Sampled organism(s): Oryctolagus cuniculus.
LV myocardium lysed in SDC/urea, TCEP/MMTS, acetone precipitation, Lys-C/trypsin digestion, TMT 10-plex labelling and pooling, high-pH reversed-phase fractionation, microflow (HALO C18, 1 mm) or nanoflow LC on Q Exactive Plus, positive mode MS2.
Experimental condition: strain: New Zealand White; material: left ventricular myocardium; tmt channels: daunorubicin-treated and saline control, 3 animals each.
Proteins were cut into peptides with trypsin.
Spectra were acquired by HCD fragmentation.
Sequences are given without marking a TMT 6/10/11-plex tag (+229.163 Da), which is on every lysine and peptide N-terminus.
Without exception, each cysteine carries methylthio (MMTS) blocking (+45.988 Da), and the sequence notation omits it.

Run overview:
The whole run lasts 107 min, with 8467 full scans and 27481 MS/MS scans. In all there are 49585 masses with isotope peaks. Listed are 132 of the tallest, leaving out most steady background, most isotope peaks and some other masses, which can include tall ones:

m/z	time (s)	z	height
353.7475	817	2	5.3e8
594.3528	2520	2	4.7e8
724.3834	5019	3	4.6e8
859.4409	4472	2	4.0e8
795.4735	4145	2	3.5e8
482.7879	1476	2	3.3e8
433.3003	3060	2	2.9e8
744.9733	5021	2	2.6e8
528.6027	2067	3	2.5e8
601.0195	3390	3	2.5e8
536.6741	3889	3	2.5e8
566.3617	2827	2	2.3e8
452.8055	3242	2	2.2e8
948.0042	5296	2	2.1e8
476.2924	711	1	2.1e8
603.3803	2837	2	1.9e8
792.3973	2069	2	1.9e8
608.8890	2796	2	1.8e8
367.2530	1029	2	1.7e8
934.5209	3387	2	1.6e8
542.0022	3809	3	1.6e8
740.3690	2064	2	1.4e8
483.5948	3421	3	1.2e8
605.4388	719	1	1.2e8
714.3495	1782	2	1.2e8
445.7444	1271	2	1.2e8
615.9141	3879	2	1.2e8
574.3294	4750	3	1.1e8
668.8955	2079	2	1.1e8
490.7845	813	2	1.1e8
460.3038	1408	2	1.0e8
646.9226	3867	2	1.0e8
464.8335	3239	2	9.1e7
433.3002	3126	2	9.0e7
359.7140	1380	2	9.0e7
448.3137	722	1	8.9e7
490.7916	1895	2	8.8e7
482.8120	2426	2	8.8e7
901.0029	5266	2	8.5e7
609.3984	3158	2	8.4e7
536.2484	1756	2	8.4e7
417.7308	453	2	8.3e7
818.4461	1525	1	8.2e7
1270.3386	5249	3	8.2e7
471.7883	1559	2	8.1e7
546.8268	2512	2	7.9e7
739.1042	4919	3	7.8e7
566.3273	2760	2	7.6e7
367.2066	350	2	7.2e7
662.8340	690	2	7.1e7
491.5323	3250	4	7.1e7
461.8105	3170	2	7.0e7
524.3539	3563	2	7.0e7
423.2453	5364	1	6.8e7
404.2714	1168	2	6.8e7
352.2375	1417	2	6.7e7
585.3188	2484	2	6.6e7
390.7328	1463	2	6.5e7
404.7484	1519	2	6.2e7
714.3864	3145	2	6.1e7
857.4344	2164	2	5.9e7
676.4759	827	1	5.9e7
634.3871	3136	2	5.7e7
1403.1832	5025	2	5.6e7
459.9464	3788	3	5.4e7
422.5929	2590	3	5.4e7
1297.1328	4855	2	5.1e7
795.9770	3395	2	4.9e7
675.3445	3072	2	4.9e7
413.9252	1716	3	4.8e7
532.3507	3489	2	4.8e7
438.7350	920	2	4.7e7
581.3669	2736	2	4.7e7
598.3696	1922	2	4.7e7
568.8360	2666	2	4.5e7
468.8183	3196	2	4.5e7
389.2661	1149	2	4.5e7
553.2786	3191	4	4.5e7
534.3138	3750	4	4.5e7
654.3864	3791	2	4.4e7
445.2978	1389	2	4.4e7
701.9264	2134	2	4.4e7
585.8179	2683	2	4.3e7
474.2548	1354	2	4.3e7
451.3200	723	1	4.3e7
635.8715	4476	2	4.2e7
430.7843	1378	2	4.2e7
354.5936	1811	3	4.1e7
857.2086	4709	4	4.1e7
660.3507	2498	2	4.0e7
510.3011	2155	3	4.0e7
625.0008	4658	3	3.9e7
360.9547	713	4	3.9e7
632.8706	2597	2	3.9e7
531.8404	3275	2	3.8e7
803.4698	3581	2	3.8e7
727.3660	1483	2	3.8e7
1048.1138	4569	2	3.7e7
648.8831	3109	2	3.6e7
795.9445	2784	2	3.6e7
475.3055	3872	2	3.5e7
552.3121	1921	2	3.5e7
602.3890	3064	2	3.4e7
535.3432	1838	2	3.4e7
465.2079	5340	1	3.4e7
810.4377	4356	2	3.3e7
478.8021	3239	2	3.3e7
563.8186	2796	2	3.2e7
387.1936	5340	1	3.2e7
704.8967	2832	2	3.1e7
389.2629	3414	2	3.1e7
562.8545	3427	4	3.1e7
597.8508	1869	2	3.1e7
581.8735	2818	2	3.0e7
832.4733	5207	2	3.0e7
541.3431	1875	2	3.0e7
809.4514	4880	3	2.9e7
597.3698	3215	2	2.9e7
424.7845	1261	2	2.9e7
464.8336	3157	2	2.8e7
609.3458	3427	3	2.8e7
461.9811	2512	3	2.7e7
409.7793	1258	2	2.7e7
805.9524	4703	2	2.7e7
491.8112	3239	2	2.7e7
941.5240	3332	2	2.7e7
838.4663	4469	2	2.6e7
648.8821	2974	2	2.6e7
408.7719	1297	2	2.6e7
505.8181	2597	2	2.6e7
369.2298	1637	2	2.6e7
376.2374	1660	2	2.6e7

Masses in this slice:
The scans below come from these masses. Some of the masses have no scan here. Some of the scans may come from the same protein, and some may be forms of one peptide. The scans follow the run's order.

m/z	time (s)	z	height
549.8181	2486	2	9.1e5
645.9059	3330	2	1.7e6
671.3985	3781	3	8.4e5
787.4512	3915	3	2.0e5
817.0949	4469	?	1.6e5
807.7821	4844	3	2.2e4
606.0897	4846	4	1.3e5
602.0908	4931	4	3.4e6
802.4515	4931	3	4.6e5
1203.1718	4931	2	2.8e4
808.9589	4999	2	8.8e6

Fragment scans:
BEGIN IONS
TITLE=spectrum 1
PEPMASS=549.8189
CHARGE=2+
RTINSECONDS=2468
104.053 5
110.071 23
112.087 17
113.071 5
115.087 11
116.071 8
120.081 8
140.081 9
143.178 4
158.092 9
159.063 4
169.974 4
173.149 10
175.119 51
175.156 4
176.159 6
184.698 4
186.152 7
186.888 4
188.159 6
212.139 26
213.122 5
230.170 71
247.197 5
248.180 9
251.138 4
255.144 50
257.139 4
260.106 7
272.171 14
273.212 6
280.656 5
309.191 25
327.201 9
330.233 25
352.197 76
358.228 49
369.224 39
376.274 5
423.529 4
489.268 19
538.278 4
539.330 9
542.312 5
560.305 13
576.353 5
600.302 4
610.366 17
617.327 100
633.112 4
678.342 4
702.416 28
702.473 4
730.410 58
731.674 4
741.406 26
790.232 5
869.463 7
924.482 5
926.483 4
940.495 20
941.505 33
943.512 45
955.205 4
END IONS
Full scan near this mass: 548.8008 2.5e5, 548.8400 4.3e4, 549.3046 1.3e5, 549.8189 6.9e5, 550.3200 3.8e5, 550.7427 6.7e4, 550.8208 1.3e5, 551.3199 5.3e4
Explained peaks: 175.119 is y1 +R | 272.171 is y2 +P | 369.224 is y3 +P | 539.330 is y5 +GL | 610.366 is y6 +A | 741.406 is y7 +M | 358.228 is b1 +Q | 489.268 is b2 +M | 560.305 is b3 +A | 617.327 is b4 +G | 730.410 is b5 +L | 158.092 is y1-NH3 | 255.144 is y2-NH3 | 352.197 is y3-NH3 | 600.302 is b4-NH3 | 330.233 is a1 | 702.416 is a5 | 260.106 is internal MAG | 104.053 is imm(M) | 112.087 is imm(R-NH3) | 230.170 is intact tag
Call: QMAGLPPR
Chance of being right: 0.99

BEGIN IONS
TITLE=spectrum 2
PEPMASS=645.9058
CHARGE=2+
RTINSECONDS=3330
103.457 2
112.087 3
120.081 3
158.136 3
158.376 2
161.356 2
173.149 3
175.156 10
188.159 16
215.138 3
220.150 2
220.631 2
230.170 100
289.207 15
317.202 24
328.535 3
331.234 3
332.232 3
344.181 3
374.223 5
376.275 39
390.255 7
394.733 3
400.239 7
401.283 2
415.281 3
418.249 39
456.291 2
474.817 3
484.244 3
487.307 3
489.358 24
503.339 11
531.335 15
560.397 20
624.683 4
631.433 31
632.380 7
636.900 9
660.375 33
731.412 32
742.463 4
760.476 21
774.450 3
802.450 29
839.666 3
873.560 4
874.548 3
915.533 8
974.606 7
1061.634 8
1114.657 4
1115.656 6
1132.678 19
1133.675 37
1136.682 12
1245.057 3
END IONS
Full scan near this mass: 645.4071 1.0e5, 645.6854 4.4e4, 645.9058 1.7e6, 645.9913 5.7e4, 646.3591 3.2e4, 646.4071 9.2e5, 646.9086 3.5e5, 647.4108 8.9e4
Explained peaks: 376.275 is y1 +K | 489.358 is y2 +L | 560.397 is y3 +A | 631.433 is y4 +A | 760.476 is y5 +E | 873.560 is y6 +I | 974.606 is y7 +T | 317.202 is b1 +S | 418.249 is b2 +T | 531.335 is b3 +I | 660.375 is b4 +E | 731.412 is b5 +A | 802.450 is b6 +A | 915.533 is b7 +L | 742.463 is y5-H2O | 400.239 is b2-H2O | 289.207 is a1 | 390.255 is a2 | 503.339 is a3 | 632.380 is a4 | 774.450 is a6 | 636.900 is p-H2O 2+ | 215.138 is internal TI | 344.181 is internal TIE | 230.170 is intact tag
Call: STIEAALK
Chance of being right: 0.99

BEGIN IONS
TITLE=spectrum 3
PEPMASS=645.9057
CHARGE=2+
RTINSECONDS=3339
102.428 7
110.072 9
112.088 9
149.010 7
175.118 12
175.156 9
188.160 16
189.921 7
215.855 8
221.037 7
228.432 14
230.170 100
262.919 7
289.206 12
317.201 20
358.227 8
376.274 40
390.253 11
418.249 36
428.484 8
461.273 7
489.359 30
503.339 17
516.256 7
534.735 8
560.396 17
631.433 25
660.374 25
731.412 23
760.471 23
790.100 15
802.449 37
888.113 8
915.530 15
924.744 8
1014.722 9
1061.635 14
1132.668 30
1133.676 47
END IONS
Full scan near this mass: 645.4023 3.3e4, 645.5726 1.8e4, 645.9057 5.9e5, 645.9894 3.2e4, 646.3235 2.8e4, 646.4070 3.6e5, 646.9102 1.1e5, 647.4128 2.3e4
Same precursor as scan 2 and at about the same time. Shared peaks include scan 2's b5, b6, b7, y1, y2, y3, y4 and y5.
Explained peaks: 376.274 is y1 +K | 489.359 is y2 +L | 560.396 is y3 +A | 631.433 is y4 +A | 760.471 is y5 +E | 317.201 is b1 +S | 418.249 is b2 +T | 660.374 is b4 +IE | 731.412 is b5 +A | 802.449 is b6 +A | 915.530 is b7 +L | 289.206 is a1 | 390.253 is a2 | 503.339 is a3 | 230.170 is intact tag
Call: STIEAALK
Chance of being right: 0.99

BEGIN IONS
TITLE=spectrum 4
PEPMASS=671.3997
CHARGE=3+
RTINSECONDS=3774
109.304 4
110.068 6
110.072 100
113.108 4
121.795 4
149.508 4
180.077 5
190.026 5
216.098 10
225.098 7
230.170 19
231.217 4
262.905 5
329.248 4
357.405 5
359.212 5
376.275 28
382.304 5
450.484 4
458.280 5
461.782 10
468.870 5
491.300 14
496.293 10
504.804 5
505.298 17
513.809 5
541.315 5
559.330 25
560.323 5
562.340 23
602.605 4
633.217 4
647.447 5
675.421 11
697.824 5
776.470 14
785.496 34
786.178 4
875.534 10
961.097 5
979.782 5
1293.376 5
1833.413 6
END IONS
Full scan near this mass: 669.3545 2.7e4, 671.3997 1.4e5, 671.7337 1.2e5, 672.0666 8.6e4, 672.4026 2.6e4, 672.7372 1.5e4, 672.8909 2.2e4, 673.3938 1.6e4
Explained peaks: 376.275 is y1 +K | 491.300 is y2 +D | 562.340 is y3 +A | 675.421 is y4 +L | 776.470 is y5 +T | 875.534 is y6 +V | 359.212 is b1 +E | 458.280 is b2 +V | 559.330 is b3 +T | 785.496 is b5 +LI | 461.782 is b6 2+ +H | 505.298 is b7 2+ +S | 541.315 is b3-H2O | 496.293 is b7-H2O 2+ | 560.323 is b8-H2O 2+ | 216.098 is internal SQ | 225.098 is internal HS | 110.072 is imm(H) | 230.170 is intact tag
Call: EVTLIHSQVTLADK
Chance of being right: 0.99

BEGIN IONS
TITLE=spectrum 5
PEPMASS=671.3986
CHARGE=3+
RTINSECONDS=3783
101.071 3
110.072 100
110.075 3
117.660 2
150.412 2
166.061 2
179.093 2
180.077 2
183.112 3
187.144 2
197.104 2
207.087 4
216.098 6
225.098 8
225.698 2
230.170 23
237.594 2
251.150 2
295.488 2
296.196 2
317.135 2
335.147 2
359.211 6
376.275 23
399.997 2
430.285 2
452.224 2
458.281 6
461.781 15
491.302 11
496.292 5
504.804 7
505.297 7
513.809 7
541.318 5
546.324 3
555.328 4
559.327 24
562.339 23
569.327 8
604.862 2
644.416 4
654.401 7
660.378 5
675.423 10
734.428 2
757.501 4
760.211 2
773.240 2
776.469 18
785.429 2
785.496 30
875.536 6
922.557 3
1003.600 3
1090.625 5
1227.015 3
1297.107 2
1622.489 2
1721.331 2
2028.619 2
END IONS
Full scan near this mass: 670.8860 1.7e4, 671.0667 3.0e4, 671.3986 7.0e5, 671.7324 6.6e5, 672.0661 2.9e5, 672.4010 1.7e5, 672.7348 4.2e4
The same precursor as scan 4 and at about the same time. Shared peaks include scan 4's b6 2+, b7 2+, y1, y2, y3, y4, y5 and y6.
Explained peaks: 376.275 is y1 +K | 491.302 is y2 +D | 562.339 is y3 +A | 675.423 is y4 +L | 776.469 is y5 +T | 875.536 is y6 +V | 1003.600 is y7 +Q | 1090.625 is y8 +S | 359.211 is b1 +E | 458.281 is b2 +V | 559.327 is b3 +T | 785.496 is b5 +LI | 922.557 is b6 +H | 461.781 is b6 2+ | 505.297 is b7 2+ +S | 569.327 is b8 2+ +Q | 541.318 is b3-H2O | 654.401 is b4-H2O | 496.292 is b7-H2O 2+ | 660.378 is b10-H2O 2+ | 430.285 is a2 | 757.501 is a5 | 197.104 is internal HS-CO | 207.087 is internal HS-H2O | 216.098 is internal SQ | 225.098 is internal HS | 251.150 is internal IH | 452.224 is internal HSQV | 101.071 is imm(Q) | 110.072 is imm(H) | 230.170 is intact tag
Call: EVTLIHSQVTLADK
Chance of being right: 0.99

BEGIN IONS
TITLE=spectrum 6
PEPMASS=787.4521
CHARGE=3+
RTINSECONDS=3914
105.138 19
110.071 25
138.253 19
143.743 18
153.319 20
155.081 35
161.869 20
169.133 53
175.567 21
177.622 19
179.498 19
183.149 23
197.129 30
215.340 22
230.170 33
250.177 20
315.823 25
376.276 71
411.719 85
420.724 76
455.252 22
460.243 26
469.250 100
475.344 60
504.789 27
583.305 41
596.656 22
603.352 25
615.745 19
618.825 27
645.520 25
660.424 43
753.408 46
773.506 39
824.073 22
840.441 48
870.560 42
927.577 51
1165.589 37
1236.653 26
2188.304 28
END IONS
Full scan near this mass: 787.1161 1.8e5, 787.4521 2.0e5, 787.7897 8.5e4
Explained peaks: 376.276 is y1 +K | 475.344 is y2 +V | 660.424 is y4 +GQ | 773.506 is y5 +L | 870.560 is y6 +P | 927.577 is y7 +G | 753.408 is b5 | 840.441 is b6 +S | 420.724 is b6 2+ | 469.250 is b7 2+ +P | 583.305 is b9 2+ +VE | 618.825 is b10 2+ +A | 411.719 is b6-H2O 2+ | 460.243 is b7-H2O 2+ | 155.081 is internal GP | 169.133 is internal PV-CO | 197.129 is internal PV | 110.071 is imm(H) | 230.170 is intact tag
Call: LTHGDSPVEAPVGPLGQVK at M+1
Chance of being right: 0.99

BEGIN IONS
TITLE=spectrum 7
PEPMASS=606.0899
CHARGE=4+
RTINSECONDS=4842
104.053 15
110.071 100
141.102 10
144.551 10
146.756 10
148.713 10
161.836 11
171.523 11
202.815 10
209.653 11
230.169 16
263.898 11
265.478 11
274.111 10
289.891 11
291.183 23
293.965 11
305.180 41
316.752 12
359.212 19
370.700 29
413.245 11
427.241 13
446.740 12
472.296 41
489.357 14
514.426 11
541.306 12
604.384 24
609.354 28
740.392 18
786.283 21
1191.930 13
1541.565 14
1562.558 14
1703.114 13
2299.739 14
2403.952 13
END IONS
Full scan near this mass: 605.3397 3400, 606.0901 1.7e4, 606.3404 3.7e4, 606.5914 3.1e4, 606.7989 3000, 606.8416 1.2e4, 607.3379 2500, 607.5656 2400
Explained peaks: 489.357 is y2 +LK | 604.384 is y3 +D | 359.212 is b1 +E | 472.296 is b2 +L | 609.354 is b3 +H | 305.180 is b3 2+ | 740.392 is b4 +M | 370.700 is b4 2+ | 427.241 is b5 2+ +I | 104.053 is imm(M) | 110.071 is imm(H) | 230.169 is intact tag
Call: ELHMIIM[Oxidation]LPDEHIDLK
Chance of being right: 0.90

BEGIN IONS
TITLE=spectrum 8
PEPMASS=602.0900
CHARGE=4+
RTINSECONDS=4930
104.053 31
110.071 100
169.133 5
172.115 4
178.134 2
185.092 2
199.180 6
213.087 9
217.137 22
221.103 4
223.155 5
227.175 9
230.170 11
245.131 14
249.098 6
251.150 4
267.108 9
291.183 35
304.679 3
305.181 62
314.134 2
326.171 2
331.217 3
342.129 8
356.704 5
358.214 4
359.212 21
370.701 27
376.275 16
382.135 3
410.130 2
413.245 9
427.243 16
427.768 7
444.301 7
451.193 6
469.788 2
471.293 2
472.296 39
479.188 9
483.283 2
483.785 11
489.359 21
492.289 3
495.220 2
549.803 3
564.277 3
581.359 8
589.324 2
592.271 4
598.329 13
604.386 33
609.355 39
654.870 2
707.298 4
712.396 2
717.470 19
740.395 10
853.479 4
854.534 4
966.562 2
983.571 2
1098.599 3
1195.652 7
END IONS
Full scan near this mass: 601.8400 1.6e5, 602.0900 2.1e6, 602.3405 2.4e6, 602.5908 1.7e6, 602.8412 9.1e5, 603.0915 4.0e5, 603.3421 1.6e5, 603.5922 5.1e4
Against scan 7, the neutral mass is about 16.00 Da lighter. Recurring here: that scan's b2, b3, b3 2+, b4, b4 2+, b5 2+, y2 and y3.
Explained peaks: 376.275 is y1 +K | 489.359 is y2 +L | 604.386 is y3 +D | 717.470 is y4 +I | 854.534 is y5 +H | 427.768 is y5 2+ | 983.571 is y6 +E | 492.289 is y6 2+ | 1098.599 is y7 +D | 549.803 is y7 2+ | 1195.652 is y8 +P | 598.329 is y8 2+ | 654.870 is y9 2+ +L | 359.212 is b1 +E | 472.296 is b2 +L | 609.355 is b3 +H | 305.181 is b3 2+ | 740.395 is b4 +M | 370.701 is b4 2+ | 853.479 is b5 +I | 427.243 is b5 2+ | 966.562 is b6 +I | 483.785 is b6 2+ | 483.283 is y6-H2O 2+ | 589.324 is y8-H2O 2+ | 331.217 is a1 | 444.301 is a2 | 581.359 is a3 | 712.396 is a4 | 185.092 is internal PD-CO | 199.180 is internal II-CO | 213.087 is internal PD | 217.137 is internal MI-CO | 223.155 is internal LH-CO | 227.175 is internal II | 245.131 is internal MI | 249.098 is internal EH-H2O | 251.150 is internal LH | 267.108 is internal EH | 326.171 is internal LPD | 342.129 is internal PDE | 358.214 is internal MII | 382.135 is internal DEH | 479.188 is internal PDEH | 495.220 is internal DEHI | 592.271 is internal PDEHI | 707.298 is internal PDEHID | 104.053 is imm(M) | 110.071 is imm(H) | 230.170 is intact tag
Call: ELHMIIMLPDEHIDLK
Chance of being right: 0.99

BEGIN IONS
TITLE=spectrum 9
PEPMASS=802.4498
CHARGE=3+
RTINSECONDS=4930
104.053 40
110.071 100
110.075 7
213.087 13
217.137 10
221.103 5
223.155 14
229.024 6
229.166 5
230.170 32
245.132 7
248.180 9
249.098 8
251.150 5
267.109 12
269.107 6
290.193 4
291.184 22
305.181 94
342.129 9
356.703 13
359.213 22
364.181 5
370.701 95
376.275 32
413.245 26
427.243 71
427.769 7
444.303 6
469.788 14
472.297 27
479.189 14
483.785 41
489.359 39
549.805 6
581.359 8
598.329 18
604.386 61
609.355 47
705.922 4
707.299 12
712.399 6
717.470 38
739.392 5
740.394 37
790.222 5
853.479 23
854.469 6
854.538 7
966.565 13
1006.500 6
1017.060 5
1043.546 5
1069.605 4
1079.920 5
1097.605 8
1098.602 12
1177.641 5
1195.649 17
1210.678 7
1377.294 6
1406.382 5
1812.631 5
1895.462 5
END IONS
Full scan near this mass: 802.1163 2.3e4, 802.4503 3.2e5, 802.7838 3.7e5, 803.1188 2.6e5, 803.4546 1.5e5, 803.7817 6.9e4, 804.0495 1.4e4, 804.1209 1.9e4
The same neutral mass as scan 8, in a different charge state and at about the same time. The peaks in common include scan 8's y2, y3, y4, y5 2+, y7, y7 2+, y8 and y8 2+.
Explained peaks: 376.275 is y1 +K | 489.359 is y2 +L | 604.386 is y3 +D | 717.470 is y4 +I | 427.769 is y5 2+ +H | 1098.602 is y7 +DE | 549.805 is y7 2+ | 1195.649 is y8 +P | 598.329 is y8 2+ | 359.213 is b1 +E | 472.297 is b2 +L | 609.355 is b3 +H | 305.181 is b3 2+ | 740.394 is b4 +M | 370.701 is b4 2+ | 853.479 is b5 +I | 427.243 is b5 2+ | 966.565 is b6 +I | 483.785 is b6 2+ | 1097.605 is b7 +M | 1210.678 is b8 +L | 1177.641 is y8-H2O | 444.303 is a2 | 581.359 is a3 | 712.399 is a4 | 1069.605 is a7 | 213.087 is internal PD | 217.137 is internal MI-CO | 223.155 is internal LH-CO | 245.132 is internal MI | 249.098 is internal EH-H2O | 251.150 is internal LH | 267.109 is internal EH | 269.107 is internal HM | 342.129 is internal PDE | 479.189 is internal PDEH | 707.299 is internal PDEHID | 104.053 is imm(M) | 110.071 is imm(H) | 230.170 is intact tag
Call: ELHMIIMLPDEHIDLK
Chance of being right: 0.99

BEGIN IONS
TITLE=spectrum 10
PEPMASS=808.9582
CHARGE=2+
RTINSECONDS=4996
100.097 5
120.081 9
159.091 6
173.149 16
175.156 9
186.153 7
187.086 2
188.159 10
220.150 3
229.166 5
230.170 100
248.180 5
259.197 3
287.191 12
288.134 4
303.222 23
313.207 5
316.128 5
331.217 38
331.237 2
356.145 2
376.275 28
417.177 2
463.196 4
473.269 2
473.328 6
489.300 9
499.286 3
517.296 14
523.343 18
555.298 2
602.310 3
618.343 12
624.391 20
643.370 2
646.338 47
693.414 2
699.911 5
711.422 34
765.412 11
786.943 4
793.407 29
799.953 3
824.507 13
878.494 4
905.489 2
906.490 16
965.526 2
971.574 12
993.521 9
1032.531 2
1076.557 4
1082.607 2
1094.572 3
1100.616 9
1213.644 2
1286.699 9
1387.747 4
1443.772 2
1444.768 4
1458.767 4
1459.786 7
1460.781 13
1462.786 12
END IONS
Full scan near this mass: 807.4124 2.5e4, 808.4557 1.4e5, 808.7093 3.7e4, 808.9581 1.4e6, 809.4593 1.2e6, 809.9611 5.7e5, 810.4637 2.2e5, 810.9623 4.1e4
Explained peaks: 376.275 is y1 +K | 523.343 is y2 +F | 624.391 is y3 +T | 711.422 is y4 +S | 824.507 is y5 +L | 971.574 is y6 +F | 1100.616 is y7 +E | 1286.699 is y8 +W | 331.217 is b1 +T | 517.296 is b2 +W | 646.338 is b3 +E | 793.407 is b4 +F | 906.490 is b5 +L | 993.521 is b6 +S | 1094.572 is b7 +T | 693.414 is y4-H2O | 1082.607 is y7-H2O | 499.286 is b2-H2O | 1076.557 is b7-H2O | 303.222 is a1 | 489.300 is a2 | 618.343 is a3 | 765.412 is a4 | 878.494 is a5 | 965.526 is a6 | 799.953 is p-H2O 2+ | 288.134 is internal WE-CO | 316.128 is internal WE | 463.196 is internal WEF | 120.081 is imm(F) | 159.091 is imm(W) | 230.170 is intact tag
Call: TWEFLSTFK
Chance of being right: 0.99

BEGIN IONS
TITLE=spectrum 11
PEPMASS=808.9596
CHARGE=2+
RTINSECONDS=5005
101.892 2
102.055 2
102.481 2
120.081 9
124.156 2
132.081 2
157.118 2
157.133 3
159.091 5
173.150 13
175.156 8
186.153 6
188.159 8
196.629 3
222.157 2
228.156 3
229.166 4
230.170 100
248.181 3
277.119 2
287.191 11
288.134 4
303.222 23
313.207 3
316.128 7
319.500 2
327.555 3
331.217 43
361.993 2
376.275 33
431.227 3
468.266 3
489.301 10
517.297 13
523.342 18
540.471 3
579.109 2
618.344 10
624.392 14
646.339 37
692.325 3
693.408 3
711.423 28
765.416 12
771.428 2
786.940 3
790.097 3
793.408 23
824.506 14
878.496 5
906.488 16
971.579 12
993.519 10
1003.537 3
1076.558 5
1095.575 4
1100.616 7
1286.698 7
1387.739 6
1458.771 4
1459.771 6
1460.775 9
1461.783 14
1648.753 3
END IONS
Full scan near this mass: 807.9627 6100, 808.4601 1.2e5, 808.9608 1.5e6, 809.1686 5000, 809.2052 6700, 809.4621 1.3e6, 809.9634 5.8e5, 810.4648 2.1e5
The same precursor as scan 10 and at about the same time. Recurring here: that scan's y1, y2, y3, y4, y5, y6, y7 and y8.
Explained peaks: 376.275 is y1 +K | 523.342 is y2 +F | 624.392 is y3 +T | 711.423 is y4 +S | 824.506 is y5 +L | 971.579 is y6 +F | 1100.616 is y7 +E | 1286.698 is y8 +W | 331.217 is b1 +T | 517.297 is b2 +W | 646.339 is b3 +E | 793.408 is b4 +F | 906.488 is b5 +L | 993.519 is b6 +S | 693.408 is y4-H2O | 1076.558 is b7-H2O | 303.222 is a1 | 489.301 is a2 | 618.344 is a3 | 765.416 is a4 | 878.496 is a5 | 277.119 is internal EF | 288.134 is internal WE-CO | 316.128 is internal WE | 102.055 is imm(E) | 120.081 is imm(F) | 159.091 is imm(W) | 230.170 is intact tag
Call: TWEFLSTFK
Chance of being right: 0.99

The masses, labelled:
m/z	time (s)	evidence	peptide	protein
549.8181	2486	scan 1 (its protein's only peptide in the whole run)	QMAGLPPR	MFAP5 (rests on one peptide)
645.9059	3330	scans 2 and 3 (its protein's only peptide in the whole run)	STIEAALK	MAP3K3 (rests on one peptide)
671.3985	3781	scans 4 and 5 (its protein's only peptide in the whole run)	EVTLIHSQVTLADK	AIFM2 (rests on one peptide)
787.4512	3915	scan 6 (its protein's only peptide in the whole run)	LTHGDSPVEAPVGPLGQVK at M+1	ESYT1 (rests on one peptide)
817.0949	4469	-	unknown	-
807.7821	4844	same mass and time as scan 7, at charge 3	ELHMIIM[Oxidation]LPDEHIDLK	SERPINB6
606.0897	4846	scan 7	ELHMIIM[Oxidation]LPDEHIDLK	SERPINB6
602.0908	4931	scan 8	ELHMIIMLPDEHIDLK	SERPINB6
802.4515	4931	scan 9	ELHMIIMLPDEHIDLK	SERPINB6
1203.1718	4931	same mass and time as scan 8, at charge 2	ELHMIIMLPDEHIDLK	SERPINB6
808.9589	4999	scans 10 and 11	TWEFLSTFK	SERPINB6

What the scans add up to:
- Scans 7, 8, 9, 10 and 11: 2 peptides of Serpin B6 (SERPINB6, A0A5F9DGV9). These scans cover residues 328-336 and 456-471 of its 606 residues.